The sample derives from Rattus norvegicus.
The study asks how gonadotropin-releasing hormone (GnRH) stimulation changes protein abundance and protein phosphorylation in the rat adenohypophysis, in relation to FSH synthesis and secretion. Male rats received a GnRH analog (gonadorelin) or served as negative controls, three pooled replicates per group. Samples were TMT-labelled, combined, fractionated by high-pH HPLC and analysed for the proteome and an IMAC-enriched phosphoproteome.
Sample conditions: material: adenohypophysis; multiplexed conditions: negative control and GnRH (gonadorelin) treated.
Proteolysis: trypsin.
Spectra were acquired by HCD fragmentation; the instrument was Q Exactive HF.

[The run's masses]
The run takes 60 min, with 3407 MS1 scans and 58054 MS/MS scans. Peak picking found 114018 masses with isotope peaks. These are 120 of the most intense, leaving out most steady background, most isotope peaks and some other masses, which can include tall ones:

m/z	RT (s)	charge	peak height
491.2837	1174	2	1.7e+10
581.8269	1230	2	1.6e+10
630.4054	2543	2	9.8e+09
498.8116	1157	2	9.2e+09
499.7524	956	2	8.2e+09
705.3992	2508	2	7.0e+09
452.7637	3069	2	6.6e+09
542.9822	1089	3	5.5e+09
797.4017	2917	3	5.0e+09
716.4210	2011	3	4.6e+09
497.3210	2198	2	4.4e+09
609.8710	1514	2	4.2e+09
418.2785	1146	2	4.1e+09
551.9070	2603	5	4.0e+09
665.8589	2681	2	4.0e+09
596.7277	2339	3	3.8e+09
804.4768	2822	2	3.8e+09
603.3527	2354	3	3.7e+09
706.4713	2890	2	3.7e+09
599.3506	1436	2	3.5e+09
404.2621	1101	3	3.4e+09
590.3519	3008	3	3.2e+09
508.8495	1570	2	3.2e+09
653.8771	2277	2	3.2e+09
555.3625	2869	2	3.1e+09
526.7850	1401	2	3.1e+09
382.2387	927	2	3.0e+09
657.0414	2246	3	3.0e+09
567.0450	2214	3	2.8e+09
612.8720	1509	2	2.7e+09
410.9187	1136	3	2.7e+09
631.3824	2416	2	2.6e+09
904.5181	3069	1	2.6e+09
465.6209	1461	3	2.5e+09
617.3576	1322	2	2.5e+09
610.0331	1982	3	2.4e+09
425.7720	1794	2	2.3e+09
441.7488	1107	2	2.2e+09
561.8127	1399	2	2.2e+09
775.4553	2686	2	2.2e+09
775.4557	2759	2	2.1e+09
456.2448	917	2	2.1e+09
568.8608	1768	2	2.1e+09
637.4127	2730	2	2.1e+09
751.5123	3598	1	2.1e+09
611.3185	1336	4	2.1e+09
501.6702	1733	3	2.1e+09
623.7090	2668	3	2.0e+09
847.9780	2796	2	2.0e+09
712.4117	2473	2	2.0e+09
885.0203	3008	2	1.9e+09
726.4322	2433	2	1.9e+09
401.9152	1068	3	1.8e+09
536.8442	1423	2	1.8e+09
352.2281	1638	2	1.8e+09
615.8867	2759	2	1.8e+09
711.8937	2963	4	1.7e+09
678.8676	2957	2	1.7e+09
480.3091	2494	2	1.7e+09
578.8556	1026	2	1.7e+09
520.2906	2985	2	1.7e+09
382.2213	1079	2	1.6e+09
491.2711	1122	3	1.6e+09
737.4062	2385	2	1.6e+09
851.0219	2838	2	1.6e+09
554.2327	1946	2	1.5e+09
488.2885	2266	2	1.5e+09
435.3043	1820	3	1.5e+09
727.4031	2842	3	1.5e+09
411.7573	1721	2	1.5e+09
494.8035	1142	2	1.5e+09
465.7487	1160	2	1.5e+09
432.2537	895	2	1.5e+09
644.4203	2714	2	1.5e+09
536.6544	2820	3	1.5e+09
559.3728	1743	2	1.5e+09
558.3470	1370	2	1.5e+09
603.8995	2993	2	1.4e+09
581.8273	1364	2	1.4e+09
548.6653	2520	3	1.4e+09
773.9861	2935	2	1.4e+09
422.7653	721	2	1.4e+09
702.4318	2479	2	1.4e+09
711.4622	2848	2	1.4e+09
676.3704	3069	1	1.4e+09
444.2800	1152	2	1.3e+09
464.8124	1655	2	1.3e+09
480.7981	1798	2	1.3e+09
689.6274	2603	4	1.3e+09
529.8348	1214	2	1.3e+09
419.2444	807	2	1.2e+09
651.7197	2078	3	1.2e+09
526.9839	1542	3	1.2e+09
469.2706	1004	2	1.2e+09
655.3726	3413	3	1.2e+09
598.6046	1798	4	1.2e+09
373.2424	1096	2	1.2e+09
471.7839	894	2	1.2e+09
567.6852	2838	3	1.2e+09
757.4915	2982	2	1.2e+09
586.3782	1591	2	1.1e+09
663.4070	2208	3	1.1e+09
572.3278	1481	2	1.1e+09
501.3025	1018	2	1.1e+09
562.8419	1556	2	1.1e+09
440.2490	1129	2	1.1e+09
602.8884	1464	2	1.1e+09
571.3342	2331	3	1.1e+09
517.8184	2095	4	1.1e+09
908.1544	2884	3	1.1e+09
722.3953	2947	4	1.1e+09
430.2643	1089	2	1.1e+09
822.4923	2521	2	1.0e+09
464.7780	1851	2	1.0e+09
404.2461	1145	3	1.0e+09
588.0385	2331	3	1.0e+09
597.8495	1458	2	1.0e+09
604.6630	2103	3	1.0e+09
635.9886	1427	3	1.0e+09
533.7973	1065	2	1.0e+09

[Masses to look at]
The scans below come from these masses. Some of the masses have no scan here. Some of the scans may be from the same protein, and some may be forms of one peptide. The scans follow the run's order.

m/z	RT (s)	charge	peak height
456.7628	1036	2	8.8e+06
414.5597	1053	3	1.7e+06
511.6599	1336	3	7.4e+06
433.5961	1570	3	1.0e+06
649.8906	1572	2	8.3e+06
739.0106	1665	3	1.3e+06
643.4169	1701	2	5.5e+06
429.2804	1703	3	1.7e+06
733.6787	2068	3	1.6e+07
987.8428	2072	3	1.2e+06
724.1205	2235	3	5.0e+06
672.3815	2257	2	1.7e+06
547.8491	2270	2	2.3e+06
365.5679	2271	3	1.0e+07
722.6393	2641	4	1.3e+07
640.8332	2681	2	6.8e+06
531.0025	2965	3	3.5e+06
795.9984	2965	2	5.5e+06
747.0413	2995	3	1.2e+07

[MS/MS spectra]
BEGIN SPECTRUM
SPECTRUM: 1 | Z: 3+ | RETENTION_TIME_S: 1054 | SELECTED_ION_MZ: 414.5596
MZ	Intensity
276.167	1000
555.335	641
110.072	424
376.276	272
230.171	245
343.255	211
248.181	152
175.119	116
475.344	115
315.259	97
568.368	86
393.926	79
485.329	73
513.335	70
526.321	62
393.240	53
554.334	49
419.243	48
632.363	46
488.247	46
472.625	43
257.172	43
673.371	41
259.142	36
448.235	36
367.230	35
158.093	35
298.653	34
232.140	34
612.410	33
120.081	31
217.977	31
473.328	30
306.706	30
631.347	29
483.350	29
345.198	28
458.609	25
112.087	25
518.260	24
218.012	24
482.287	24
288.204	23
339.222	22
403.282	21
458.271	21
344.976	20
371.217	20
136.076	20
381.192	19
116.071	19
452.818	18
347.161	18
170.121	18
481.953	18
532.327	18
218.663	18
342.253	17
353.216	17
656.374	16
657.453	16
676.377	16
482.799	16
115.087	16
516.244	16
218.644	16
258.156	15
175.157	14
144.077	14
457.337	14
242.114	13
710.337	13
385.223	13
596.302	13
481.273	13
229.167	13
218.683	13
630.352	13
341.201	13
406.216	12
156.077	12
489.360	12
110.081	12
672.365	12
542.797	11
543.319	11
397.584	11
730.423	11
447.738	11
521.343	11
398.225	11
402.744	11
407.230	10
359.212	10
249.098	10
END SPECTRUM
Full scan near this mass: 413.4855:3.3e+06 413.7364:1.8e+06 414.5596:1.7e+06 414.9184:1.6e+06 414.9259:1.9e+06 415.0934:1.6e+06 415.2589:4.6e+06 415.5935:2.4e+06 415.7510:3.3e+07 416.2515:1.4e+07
Top hit: [+229.1629]-HNDNIMLR (highly likely)
Protein: Phosphatidylinositol 4-phosphate 3-kinase C2 domain-containing subunit alpha (Pik3c2a, D3ZTF6)
Identified fragments: 110.072 (Imm-H), 230.171 (cleaved tag), 175.119 (y_1), 419.243 (y_3), 367.230 (b_1), 158.093 (y_1-NH3), 298.653 (b_3(2+)), 112.087 (Imm-R-NH3), 288.204 (y_2), 347.161 (b_4-NH3(2+)), 532.327 (y_4), 258.156 (y_4-NH3(2+)), 710.337 (b_4), 596.302 (b_3), 481.273 (b_2)

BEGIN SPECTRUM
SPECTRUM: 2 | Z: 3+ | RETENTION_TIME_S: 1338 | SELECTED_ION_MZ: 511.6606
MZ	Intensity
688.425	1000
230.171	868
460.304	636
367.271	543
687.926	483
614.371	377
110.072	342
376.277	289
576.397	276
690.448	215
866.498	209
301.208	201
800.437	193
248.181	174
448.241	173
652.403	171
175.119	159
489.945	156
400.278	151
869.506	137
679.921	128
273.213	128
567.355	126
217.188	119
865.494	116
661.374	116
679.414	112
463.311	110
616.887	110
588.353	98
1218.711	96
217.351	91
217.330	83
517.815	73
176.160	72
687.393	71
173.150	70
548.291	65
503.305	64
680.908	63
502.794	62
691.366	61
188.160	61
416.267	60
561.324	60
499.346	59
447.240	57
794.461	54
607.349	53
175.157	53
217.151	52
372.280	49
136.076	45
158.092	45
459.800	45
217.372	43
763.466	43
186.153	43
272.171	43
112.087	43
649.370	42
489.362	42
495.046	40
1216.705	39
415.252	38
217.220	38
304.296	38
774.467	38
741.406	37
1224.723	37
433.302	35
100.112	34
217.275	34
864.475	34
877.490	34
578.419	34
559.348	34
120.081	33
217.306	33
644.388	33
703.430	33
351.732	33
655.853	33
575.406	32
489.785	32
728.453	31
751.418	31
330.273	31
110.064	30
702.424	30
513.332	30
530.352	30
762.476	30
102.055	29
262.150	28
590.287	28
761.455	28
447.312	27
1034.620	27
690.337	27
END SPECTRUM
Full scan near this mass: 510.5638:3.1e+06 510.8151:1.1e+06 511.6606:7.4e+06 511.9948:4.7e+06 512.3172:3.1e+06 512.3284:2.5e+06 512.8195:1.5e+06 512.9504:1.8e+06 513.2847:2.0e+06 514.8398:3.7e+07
Top hit: [+229.1629]-AVVDADK[+229.1629]K[+229.1629] (almost certain)
Protein: Probable ATP-dependent RNA helicase DDX46 (Ddx46, Q62780)
Identified fragments: 230.171 (cleaved tag), 460.304 (y_4(2+)), 367.271 (y_2(2+)), 614.371 (b_4), 376.277 (y_1), 301.208 (b_1), 800.437 (b_6), 400.278 (b_2), 273.213 (a_1), 567.355 (y_6(2+)), 616.887 (y_7(2+)), 517.815 (y_5(2+)), 416.267 (y_3-NH3(2+)), 499.346 (b_3), 372.280 (a_2), 1034.620 (y_5)

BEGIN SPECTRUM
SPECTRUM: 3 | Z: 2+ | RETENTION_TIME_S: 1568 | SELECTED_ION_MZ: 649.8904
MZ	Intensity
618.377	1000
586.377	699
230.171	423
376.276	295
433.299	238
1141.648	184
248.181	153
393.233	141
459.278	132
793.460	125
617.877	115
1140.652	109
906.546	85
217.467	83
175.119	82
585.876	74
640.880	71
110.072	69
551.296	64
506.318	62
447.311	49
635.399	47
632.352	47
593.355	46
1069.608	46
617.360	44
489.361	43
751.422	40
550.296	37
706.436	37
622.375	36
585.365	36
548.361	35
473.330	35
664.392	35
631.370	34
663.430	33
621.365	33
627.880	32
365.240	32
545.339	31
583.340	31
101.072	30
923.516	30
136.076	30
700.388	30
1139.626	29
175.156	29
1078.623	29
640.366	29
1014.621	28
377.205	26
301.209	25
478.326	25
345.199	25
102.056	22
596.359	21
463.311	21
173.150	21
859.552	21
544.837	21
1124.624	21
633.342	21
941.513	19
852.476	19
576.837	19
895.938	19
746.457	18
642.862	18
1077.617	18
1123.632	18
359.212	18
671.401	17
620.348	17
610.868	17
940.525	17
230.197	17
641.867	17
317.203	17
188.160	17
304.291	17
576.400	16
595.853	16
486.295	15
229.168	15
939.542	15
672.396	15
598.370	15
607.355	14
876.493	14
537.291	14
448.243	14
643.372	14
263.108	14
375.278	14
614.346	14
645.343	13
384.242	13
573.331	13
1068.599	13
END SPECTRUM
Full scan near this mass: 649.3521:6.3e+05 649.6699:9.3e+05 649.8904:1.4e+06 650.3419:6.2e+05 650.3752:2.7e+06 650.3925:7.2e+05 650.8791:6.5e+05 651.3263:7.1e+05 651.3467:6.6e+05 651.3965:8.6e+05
Top hit: [+229.1629]-YISASTAK[+229.1629] (almost certain)
Protein: tRNA (guanine(27)-N(2))-dimethyltransferase (Trmt1l, Q496Z9)
Identified fragments: 618.377 (y_4-NH3), 230.171 (cleaved tag), 376.276 (y_1), 393.233 (b_1), 793.460 (y_6), 906.546 (y_7), 640.880 (p-H2O(2+)), 506.318 (b_2), 447.311 (y_2), 635.399 (y_4), 593.355 (b_3), 751.422 (b_5), 706.436 (y_5), 548.361 (y_3), 664.392 (b_4), 365.240 (a_1), 923.516 (b_7), 136.076 (Imm-Y), 478.326 (a_2), 345.199 (y_5-NH3(2+)), 852.476 (b_6)

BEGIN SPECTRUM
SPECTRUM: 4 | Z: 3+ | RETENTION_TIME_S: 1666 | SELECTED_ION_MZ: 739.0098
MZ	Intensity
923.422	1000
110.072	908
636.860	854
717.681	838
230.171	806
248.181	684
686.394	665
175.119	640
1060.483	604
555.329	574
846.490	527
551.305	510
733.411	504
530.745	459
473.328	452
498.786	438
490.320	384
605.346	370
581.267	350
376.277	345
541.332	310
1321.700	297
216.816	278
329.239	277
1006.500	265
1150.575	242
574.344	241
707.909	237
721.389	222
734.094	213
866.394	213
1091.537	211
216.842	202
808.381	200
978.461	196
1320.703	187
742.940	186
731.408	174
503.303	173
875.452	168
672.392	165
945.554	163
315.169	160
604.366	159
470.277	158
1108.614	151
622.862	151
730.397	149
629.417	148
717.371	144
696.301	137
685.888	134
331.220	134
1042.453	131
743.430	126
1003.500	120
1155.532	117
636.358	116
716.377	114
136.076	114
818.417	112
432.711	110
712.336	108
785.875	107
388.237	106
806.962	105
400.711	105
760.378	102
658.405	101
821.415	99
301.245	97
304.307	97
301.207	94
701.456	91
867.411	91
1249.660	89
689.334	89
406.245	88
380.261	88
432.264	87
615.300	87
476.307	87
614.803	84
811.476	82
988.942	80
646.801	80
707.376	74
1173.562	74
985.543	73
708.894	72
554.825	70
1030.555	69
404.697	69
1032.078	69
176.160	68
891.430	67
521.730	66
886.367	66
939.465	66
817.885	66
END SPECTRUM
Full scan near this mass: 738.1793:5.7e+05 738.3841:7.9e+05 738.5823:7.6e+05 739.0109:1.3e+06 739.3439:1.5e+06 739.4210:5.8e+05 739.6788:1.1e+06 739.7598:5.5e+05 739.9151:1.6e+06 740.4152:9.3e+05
Top hit: [+229.1629]-ASYPC[+57.0215]M[+15.9949]SLHGGIDQYDR (almost certain)
Protein: Probable ATP-dependent RNA helicase DDX46 (Ddx46, Q62780)
Identified fragments: 923.422 (y_8), 110.072 (Imm-H), 230.171 (cleaved tag), 175.119 (y_1), 1060.483 (y_9), 551.305 (b_3), 530.745 (y_9(2+)), 581.267 (y_4), 866.394 (y_7), 1091.537 (b_8-CH4SO), 808.381 (b_5), 978.461 (b_7-CH4SO), 696.301 (y_5), 1042.453 (b_7), 1155.532 (b_8), 136.076 (Imm-Y), 388.237 (b_2), 760.378 (b_12(2+)), 301.207 (b_1), 646.801 (b_9(2+)), 1173.562 (y_10), 521.730 (y_9-H2O(2+)), 817.885 (b_13(2+))

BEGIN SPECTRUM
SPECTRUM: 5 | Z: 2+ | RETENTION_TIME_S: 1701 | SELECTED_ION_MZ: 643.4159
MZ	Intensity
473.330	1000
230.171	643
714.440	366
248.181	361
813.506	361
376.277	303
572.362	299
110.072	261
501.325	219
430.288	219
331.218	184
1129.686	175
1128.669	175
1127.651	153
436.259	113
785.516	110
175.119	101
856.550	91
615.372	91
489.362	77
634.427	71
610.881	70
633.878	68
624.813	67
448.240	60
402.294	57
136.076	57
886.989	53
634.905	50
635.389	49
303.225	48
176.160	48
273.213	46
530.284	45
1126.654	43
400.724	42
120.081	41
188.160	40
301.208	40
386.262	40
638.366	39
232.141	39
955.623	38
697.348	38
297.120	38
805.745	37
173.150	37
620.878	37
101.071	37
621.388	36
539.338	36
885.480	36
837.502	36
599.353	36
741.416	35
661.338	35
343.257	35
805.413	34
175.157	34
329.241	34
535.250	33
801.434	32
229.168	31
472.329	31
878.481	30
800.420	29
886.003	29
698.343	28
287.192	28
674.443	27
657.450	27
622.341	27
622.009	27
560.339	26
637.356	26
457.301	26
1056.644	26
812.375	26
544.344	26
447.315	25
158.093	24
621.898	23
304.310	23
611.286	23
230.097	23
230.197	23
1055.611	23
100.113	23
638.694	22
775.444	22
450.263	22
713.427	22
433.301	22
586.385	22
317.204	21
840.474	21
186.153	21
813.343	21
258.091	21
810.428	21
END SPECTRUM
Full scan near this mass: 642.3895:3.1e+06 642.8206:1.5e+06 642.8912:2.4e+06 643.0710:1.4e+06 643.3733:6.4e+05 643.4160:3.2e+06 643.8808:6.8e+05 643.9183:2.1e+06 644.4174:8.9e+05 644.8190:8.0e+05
Top hit: [+229.1629]-TVAAAAVPK[+229.1629] (almost certain)
Protein: Death-inducer obliterator 1 (Dido1, A0A8I5ZXE0)
Identified fragments: 473.330 (y_2), 230.171 (cleaved tag), 714.440 (b_6), 813.506 (b_7), 376.277 (y_1), 572.362 (b_4), 501.325 (b_3), 430.288 (b_2), 331.218 (b_1), 785.516 (y_6), 856.550 (y_7), 402.294 (a_2), 634.905 (p-NH3(2+)), 303.225 (a_1), 955.623 (y_8)

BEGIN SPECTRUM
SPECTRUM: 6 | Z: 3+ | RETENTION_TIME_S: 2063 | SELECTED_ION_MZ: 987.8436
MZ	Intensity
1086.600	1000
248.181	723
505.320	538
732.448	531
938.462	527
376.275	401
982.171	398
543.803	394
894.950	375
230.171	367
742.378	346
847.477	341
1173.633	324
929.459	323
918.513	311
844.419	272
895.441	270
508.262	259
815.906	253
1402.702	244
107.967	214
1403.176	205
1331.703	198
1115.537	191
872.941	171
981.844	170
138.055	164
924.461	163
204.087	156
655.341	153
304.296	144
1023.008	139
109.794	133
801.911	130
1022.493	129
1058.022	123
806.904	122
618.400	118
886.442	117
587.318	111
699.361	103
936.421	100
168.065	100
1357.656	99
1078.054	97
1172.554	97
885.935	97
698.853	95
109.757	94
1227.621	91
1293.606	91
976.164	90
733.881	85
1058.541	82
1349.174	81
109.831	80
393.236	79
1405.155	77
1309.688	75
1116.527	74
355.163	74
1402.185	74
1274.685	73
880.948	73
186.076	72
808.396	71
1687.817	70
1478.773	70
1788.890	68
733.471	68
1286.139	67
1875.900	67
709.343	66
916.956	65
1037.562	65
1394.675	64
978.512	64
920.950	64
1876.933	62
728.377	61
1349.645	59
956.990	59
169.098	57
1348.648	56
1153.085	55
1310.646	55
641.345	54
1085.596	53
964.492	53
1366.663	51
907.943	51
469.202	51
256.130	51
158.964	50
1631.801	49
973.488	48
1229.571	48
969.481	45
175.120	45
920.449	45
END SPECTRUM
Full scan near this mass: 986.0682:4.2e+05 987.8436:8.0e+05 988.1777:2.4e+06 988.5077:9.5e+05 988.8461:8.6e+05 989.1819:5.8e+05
Top hit: none found

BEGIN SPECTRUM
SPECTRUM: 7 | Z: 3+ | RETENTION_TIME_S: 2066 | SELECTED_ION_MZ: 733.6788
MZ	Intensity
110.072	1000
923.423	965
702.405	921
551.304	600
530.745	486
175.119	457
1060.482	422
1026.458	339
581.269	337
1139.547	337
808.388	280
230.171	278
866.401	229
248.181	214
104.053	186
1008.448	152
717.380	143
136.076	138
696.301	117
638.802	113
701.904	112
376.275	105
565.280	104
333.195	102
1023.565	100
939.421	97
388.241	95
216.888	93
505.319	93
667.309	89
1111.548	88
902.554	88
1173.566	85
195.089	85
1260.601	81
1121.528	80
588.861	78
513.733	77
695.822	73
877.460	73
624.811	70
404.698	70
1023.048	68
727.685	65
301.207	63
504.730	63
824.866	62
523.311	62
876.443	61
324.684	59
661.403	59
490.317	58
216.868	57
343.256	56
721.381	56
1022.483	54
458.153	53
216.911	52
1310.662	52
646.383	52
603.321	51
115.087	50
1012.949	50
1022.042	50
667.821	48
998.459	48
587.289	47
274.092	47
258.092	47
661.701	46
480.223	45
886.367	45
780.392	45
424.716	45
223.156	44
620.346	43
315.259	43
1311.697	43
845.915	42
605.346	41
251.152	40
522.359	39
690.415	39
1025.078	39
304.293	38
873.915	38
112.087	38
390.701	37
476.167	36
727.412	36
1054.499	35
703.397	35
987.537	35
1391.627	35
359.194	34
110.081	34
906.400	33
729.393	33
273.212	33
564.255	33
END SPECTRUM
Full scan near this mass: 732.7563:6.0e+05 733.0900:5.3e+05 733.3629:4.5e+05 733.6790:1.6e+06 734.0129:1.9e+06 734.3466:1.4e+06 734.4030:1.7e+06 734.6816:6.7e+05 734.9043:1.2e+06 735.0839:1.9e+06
Against scan 4, the neutral mass is about 15.99 Da lighter. The peaks in common include scan 4's y_1, y_4, y_5, y_7, y_8, y_9, y_9(2+) and y_10. Shifted by that mass, divided by the ion's charge: scan 4's b_7 to 1026.458, b_8 to 1139.547, b_9(2+) to 638.802.
Top hit: [+229.1629]-ASYPC[+57.0215]MSLHGGIDQYDR (almost certain)
Protein: Probable ATP-dependent RNA helicase DDX46 (Ddx46, Q62780)
Identified fragments: 110.072 (Imm-H), 923.423 (y_8), 551.304 (b_3), 530.745 (y_9(2+)), 175.119 (y_1), 1060.482 (y_9), 1026.458 (b_7), 581.269 (y_4), 1139.547 (b_8), 808.388 (b_5), 230.171 (cleaved tag), 866.401 (y_7), 104.053 (Imm-M), 1008.448 (b_7-H2O), 136.076 (Imm-Y), 696.301 (y_5), 638.802 (b_9(2+)), 939.421 (b_6), 388.241 (b_2), 667.309 (b_10(2+)), 1111.548 (a_8), 1173.566 (y_10), 195.089 (int HG), 1260.601 (y_11), 1121.528 (b_8-H2O), 695.822 (b_11(2+)), 301.207 (b_1), 824.866 (y_14(2+)), 523.311 (a_3), 1012.949 (b_16(2+)), 998.459 (a_7), 587.289 (y_10(2+)), 258.092 (int PC[+57.0215]), 780.392 (a_5), 223.156 (int LH-CO), 251.152 (int LH), 873.915 (b_14(2+)), 112.087 (Imm-R-NH3), 476.167 (int PC[+57.0215]MS), 1391.627 (y_12), 906.400 (y_15(2+)), 273.212 (a_1)

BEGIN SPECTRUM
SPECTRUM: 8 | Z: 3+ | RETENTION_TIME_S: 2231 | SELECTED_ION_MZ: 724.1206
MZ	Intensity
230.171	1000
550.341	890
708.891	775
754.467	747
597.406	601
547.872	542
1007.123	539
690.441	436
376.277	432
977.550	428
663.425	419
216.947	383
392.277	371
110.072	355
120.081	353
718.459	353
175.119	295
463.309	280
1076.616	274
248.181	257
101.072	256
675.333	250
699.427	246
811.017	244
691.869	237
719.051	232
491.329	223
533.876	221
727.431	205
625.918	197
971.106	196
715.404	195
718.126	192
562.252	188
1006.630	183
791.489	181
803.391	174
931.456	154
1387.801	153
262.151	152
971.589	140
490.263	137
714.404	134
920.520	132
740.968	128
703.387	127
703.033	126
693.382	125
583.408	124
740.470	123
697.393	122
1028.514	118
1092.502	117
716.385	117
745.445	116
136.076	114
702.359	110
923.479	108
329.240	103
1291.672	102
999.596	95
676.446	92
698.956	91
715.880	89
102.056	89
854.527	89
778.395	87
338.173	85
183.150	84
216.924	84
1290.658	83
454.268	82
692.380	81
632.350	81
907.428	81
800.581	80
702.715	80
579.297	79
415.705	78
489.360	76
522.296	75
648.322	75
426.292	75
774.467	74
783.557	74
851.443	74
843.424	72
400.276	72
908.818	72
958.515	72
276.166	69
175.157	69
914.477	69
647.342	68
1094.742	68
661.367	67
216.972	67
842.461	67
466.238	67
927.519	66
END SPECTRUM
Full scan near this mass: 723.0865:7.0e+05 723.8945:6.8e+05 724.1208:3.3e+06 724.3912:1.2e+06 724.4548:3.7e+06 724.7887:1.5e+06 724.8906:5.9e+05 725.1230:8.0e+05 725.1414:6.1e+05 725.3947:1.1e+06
Top hit: [+229.1629]-PVK[+229.1629]PTIVGEQISSK[+229.1629] (almost certain)
Protein: tRNA (guanine(27)-N(2))-dimethyltransferase (Trmt1l, Q496Z9)
Identified fragments: 230.171 (cleaved tag), 550.341 (y_3), 754.467 (b_10(2+)), 597.406 (b_7(2+)), 547.872 (b_6(2+)), 690.441 (b_9(2+)), 376.277 (y_1), 977.550 (y_7), 663.425 (y_4), 392.277 (b_3(2+)), 463.309 (y_2), 1076.616 (y_8), 101.072 (Imm-Q), 811.017 (b_11(2+)), 491.329 (b_5(2+)), 625.918 (b_8(2+)), 791.489 (y_5), 1387.801 (y_11), 920.520 (y_6), 102.056 (Imm-E), 854.527 (b_12(2+)), 426.292 (b_2), 774.467 (y_5-NH3), 783.557 (b_3), 1094.742 (b_6)

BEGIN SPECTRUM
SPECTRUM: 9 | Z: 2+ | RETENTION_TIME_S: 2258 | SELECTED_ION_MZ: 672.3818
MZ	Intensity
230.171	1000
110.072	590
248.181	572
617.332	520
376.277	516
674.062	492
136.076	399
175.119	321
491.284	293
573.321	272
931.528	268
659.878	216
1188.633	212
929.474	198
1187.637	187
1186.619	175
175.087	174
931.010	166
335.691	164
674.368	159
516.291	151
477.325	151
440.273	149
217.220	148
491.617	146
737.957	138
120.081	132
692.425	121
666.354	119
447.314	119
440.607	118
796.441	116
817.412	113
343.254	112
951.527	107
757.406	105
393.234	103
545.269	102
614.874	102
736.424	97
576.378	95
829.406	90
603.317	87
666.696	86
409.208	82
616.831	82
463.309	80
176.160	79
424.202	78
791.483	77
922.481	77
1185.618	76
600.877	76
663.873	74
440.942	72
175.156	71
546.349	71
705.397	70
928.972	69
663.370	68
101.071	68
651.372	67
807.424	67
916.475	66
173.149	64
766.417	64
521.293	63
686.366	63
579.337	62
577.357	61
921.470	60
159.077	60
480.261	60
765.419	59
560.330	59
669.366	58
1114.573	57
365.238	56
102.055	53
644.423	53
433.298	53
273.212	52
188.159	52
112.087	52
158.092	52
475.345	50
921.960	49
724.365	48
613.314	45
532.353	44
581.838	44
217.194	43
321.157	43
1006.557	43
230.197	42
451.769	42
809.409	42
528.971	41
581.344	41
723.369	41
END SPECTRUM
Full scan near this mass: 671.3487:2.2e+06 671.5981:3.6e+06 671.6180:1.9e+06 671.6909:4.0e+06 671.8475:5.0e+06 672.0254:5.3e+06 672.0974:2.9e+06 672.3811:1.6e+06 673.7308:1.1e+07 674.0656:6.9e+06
Top hit: [+229.1629]-YSVLVASGYR (highly likely)
Protein: Glycoprotein hormone alpha-2 (Gpha2, Q925Q4)
Identified fragments: 230.171 (cleaved tag), 136.076 (Imm-Y), 175.119 (y_1), 931.528 (b_7-H2O), 692.425 (b_4), 951.527 (y_9), 393.234 (b_1), 791.483 (b_5), 663.873 (p-NH3(2+)), 663.370 (p-H2O(2+)), 579.337 (b_3), 480.261 (b_2), 765.419 (y_7), 365.238 (a_1), 112.087 (Imm-R-NH3), 158.092 (y_1-NH3), 321.157 (y_2-NH3), 1006.557 (b_8)

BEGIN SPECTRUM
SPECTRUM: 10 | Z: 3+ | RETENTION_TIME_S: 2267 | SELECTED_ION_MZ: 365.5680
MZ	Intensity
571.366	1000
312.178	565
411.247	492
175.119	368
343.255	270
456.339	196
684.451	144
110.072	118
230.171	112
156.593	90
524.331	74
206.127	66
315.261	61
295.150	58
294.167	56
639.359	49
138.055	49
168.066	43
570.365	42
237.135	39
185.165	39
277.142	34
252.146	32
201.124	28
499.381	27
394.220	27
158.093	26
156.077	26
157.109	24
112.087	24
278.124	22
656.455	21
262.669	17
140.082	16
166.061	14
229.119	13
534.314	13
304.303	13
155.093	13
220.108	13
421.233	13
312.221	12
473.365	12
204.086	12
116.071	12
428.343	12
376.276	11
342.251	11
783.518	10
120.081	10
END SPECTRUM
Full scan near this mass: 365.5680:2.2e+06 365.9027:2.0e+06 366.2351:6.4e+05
Top hit: [+229.1629]-LLDIVHR (almost certain)
Protein: Phosphatidylinositol 4-phosphate 3-kinase C2 domain-containing subunit alpha (Pik3c2a, D3ZTF6)
Identified fragments: 571.366 (b_3), 312.178 (y_2), 411.247 (y_3), 175.119 (y_1), 343.255 (b_1), 456.339 (b_2), 684.451 (b_4), 110.072 (Imm-H), 230.171 (cleaved tag), 156.593 (y_2(2+)), 524.331 (y_4), 206.127 (y_3(2+)), 315.261 (a_1), 295.150 (y_2-NH3), 294.167 (y_2-H2O), 639.359 (y_5), 237.135 (int VH), 201.124 (int LD-CO), 394.220 (y_3-NH3), 158.093 (y_1-NH3), 157.109 (y_1-H2O), 112.087 (Imm-R-NH3), 656.455 (a_4), 262.669 (y_4(2+)), 229.119 (int LD), 428.343 (a_2), 783.518 (b_5)

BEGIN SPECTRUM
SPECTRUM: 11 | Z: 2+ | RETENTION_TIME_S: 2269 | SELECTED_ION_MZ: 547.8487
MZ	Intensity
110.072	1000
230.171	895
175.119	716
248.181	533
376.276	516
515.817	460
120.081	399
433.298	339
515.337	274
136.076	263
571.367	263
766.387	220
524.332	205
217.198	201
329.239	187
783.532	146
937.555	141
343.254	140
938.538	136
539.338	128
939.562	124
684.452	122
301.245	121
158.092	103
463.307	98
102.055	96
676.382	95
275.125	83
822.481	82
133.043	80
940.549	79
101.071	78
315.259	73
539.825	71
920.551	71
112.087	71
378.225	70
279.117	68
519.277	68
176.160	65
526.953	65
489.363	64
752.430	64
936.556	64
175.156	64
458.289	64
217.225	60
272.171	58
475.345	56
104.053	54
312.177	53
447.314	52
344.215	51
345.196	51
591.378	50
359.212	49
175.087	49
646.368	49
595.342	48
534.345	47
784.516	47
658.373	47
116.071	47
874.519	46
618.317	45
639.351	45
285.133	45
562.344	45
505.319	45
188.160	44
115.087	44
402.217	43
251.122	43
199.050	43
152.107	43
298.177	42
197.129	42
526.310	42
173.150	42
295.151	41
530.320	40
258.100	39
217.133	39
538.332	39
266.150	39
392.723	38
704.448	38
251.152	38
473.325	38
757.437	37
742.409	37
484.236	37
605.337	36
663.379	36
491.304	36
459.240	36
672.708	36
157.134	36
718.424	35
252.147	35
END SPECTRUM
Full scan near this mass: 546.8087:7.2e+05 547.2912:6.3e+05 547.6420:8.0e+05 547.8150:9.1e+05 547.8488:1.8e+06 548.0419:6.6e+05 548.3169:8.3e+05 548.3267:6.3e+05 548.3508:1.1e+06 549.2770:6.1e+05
Same neutral mass as scan 10, in a different charge state and at about the same time. Shared peaks include that scan's b_1, b_3, b_4, b_5, y_1, y_2, y_4 and y_5.
Top hit: [+229.1629]-LLDIVHR (highly likely)
Protein: Phosphatidylinositol 4-phosphate 3-kinase C2 domain-containing subunit alpha (Pik3c2a, D3ZTF6)
Identified fragments: 110.072 (Imm-H), 230.171 (cleaved tag), 175.119 (y_1), 571.367 (b_3), 524.332 (y_4), 783.532 (b_5), 343.254 (b_1), 539.338 (p-NH3(2+)), 684.452 (b_4), 158.092 (y_1-NH3), 315.259 (a_1), 112.087 (Imm-R-NH3), 752.430 (y_6), 312.177 (y_2), 639.351 (y_5), 295.151 (y_2-NH3)

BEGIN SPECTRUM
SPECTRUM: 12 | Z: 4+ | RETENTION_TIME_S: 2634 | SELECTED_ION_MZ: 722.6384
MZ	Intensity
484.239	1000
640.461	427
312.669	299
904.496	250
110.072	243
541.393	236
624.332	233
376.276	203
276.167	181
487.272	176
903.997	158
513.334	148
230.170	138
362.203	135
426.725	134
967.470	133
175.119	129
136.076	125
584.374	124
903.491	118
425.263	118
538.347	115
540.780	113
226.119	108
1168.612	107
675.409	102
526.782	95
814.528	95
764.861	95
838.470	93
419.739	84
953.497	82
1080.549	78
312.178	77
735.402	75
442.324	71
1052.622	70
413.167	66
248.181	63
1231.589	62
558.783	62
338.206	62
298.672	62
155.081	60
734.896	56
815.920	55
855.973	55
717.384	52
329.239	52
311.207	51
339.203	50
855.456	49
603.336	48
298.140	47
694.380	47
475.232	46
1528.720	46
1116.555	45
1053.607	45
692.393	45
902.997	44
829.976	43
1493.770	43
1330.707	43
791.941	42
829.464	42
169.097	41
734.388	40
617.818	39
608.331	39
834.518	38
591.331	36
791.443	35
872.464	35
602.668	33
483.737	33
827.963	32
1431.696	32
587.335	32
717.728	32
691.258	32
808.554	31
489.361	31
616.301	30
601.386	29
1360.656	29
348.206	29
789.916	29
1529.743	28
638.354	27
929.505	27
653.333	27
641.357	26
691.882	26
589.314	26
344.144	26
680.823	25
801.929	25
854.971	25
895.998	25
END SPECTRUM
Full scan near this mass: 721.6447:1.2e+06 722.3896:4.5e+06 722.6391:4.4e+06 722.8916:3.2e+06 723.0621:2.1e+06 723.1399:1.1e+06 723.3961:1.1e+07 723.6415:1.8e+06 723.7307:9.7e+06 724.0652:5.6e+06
Top hit: none found
A peptide near this m/z would explain some peaks: [+229.1629]-VLVVPAEDYDYHILHR/3 at m/z 723.40, with 175.119 (y_1), 312.178 (y_2), 425.263 (y_3), 442.324 (b_2), 538.347 (y_4), 541.393 (b_3), 640.461 (b_4), 675.409 (y_5), 808.554 (b_6), 838.470 (y_6), 953.497 (y_7), 1052.622 (b_8), 1116.555 (y_8), 1231.589 (y_9), 1330.707 (b_10), 1493.770 (b_11), 1528.720 (y_12)

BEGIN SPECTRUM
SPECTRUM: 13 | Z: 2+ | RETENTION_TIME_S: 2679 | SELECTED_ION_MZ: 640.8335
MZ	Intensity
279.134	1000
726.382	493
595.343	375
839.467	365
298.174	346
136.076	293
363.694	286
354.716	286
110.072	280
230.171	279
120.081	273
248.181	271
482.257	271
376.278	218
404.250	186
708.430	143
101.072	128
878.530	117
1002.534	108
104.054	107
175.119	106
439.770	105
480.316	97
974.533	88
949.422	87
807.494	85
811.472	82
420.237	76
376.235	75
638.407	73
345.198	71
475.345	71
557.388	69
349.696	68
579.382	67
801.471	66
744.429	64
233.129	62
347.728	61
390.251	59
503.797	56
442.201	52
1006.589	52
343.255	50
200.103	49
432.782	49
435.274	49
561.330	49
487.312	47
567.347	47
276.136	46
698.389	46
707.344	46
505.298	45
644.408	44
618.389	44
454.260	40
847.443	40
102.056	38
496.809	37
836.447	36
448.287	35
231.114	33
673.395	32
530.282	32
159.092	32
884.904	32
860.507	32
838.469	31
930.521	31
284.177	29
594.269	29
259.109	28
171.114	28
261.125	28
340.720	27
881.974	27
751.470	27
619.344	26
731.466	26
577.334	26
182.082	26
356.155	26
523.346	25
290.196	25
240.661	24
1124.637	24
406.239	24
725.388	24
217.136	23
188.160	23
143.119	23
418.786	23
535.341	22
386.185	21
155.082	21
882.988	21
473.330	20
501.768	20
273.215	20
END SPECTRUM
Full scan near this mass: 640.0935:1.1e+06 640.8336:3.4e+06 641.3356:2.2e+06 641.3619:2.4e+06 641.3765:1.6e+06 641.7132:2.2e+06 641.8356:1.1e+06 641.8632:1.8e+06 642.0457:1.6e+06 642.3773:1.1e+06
Top hit: [+229.1629]-DHLMLYPY (almost certain)
Protein: Fam91a1 protein (Fam91a1, B2RYP3)
Identified fragments: 279.134 (y_2), 726.382 (b_4), 595.343 (b_3), 839.467 (b_5), 136.076 (Imm-Y), 363.694 (b_4(2+)), 110.072 (Imm-H), 230.171 (cleaved tag), 482.257 (b_2), 1002.534 (b_6), 104.054 (Imm-M), 974.533 (a_6), 811.472 (a_5), 420.237 (b_5(2+)), 345.198 (b_1), 442.201 (y_3), 567.347 (a_3), 698.389 (a_4), 454.260 (a_2), 261.125 (y_2-H2O), 577.334 (b_3-H2O), 182.082 (y_1), 501.768 (b_6(2+))

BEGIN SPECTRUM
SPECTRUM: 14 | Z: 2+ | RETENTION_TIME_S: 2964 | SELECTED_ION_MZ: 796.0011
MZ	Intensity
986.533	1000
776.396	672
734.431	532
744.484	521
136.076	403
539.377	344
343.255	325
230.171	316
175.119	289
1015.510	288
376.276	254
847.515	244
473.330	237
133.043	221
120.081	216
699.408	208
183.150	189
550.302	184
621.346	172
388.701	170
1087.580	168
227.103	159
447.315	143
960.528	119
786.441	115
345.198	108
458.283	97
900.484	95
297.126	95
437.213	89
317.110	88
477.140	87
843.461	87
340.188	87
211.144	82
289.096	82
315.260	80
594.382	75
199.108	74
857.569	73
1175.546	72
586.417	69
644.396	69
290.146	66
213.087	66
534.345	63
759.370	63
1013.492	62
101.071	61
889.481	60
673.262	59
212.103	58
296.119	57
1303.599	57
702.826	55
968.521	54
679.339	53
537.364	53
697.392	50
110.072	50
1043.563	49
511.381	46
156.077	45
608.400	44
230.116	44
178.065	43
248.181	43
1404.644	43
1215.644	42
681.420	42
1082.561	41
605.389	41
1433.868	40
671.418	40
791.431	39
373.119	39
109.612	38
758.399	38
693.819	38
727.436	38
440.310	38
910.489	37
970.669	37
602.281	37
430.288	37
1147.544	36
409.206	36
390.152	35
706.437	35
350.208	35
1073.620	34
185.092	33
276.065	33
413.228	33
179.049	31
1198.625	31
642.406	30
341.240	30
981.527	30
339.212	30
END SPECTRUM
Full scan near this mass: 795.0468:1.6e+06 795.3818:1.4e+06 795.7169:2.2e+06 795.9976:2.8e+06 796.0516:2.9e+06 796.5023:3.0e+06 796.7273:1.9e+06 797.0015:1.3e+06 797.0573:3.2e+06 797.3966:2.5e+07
Top hit: [+229.1629]-DLYLIPLSAK[+229.1629] (almost certain)
Protein: Death-inducer obliterator 1 (Dido1, A0A8I5ZXE0)
Identified fragments: 734.431 (b_4), 744.484 (y_5), 136.076 (Imm-Y), 230.171 (cleaved tag), 376.276 (y_1), 847.515 (b_5), 621.346 (b_3), 447.315 (y_2), 345.198 (b_1), 458.283 (b_2), 857.569 (y_6), 534.345 (y_3), 430.288 (a_2), 706.437 (a_4)

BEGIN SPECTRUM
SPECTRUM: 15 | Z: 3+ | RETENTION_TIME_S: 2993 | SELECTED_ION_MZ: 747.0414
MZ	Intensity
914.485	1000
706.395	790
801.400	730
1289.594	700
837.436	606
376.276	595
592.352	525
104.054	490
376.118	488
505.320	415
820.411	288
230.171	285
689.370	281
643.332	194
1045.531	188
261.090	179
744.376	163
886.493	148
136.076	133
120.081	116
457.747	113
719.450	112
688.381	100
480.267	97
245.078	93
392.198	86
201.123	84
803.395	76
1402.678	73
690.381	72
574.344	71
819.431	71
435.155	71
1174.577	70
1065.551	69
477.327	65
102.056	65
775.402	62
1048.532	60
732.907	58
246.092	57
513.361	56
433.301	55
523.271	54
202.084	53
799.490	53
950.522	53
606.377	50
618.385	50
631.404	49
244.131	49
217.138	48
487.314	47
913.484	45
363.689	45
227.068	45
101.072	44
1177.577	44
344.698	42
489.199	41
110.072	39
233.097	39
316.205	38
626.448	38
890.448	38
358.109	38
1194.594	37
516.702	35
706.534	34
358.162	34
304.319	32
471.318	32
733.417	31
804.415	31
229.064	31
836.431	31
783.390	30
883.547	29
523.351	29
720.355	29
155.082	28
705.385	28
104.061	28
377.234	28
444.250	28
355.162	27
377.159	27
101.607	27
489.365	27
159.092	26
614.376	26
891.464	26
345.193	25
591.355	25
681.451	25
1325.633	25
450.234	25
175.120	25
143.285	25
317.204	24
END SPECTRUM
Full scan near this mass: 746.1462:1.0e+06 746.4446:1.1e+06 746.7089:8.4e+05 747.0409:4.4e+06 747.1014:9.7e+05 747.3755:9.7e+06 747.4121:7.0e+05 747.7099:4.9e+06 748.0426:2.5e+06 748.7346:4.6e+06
Top hit: [+229.1629]-SYYTGIMEDIMNSEK[+229.1629] (almost certain)
Protein: Fam91a1 protein (Fam91a1, B2RYP3)
Identified fragments: 914.485 (b_6), 706.395 (y_4), 801.400 (b_5), 1289.594 (b_9), 837.436 (y_5), 376.276 (y_1), 592.352 (y_3), 104.054 (Imm-M), 376.118 (int MED), 505.320 (y_2), 820.411 (y_5-NH3), 230.171 (cleaved tag), 689.370 (y_4-NH3), 643.332 (b_3), 1045.531 (b_7), 261.090 (int ME), 744.376 (b_4), 886.493 (a_6), 136.076 (Imm-Y), 688.381 (y_4-H2O), 480.267 (b_2), 245.078 (int ED), 1402.678 (b_10), 574.344 (y_3-H2O), 819.431 (y_5-H2O), 1174.577 (b_8), 1065.551 (y_7), 102.056 (Imm-E), 1048.532 (y_7-NH3), 246.092 (int MN), 202.084 (int NS), 950.522 (y_6), 487.314 (y_2-H2O), 227.068 (int ED-H2O), 344.698 (y_4-H2O(2+)), 489.199 (int IMED), 233.097 (int ME-CO), 358.109 (int MED-H2O), 1194.594 (y_8), 358.162 (int EDI), 783.390 (b_5-H2O), 1325.633 (y_9), 317.204 (b_1)

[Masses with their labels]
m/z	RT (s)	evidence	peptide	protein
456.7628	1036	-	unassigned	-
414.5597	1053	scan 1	[+229.1629]-HNDNIMLR	Pik3c2a
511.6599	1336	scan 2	[+229.1629]-AVVDADK[+229.1629]K[+229.1629]	Ddx46
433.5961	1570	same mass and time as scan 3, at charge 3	[+229.1629]-YISASTAK[+229.1629]	Trmt1l
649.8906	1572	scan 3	[+229.1629]-YISASTAK[+229.1629]	Trmt1l
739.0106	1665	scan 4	[+229.1629]-ASYPC[+57.0215]M[+15.9949]SLHGGIDQYDR	Ddx46
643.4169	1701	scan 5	[+229.1629]-TVAAAAVPK[+229.1629]	Dido1
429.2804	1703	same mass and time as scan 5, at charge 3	[+229.1629]-TVAAAAVPK[+229.1629]	Dido1
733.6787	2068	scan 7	[+229.1629]-ASYPC[+57.0215]MSLHGGIDQYDR	Ddx46
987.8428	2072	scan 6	unassigned	-
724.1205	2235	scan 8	[+229.1629]-PVK[+229.1629]PTIVGEQISSK[+229.1629]	Trmt1l
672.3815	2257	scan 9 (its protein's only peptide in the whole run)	[+229.1629]-YSVLVASGYR	Gpha2 (rests on one peptide)
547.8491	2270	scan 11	[+229.1629]-LLDIVHR	Pik3c2a
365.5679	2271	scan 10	[+229.1629]-LLDIVHR	Pik3c2a
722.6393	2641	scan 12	unassigned	-
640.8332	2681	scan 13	[+229.1629]-DHLMLYPY	Fam91a1
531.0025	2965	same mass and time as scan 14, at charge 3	[+229.1629]-DLYLIPLSAK[+229.1629]	Dido1
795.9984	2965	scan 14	[+229.1629]-DLYLIPLSAK[+229.1629]	Dido1
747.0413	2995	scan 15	[+229.1629]-SYYTGIMEDIMNSEK[+229.1629]	Fam91a1

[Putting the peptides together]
- Scans 1, 10 and 11: 2 peptides of Phosphatidylinositol 4-phosphate 3-kinase C2 domain-containing subunit alpha (Pik3c2a, D3ZTF6). These scans cover residues 876-882 and 1253-1260 of its 1687 residues.
- Scans 2, 4 and 7: 2 peptides of Probable ATP-dependent RNA helicase DDX46 (Ddx46, Q62780). These scans cover residues 273-280 and 642-658 of its 1032 residues.
- Scans 3 and 8: 2 peptides of tRNA (guanine(27)-N(2))-dimethyltransferase (Trmt1l, Q496Z9). These scans cover residues 159-172 and 209-216 of its 723 residues.
- Scans 5 and 14: 2 peptides of Death-inducer obliterator 1 (Dido1, A0A8I5ZXE0). These scans cover residues 542-550 and 1155-1164 of its 2258 residues.
- Scans 13 and 15: 2 peptides of Fam91a1 protein (Fam91a1, B2RYP3). These scans cover residues 73-80 and 96-110 of its 838 residues.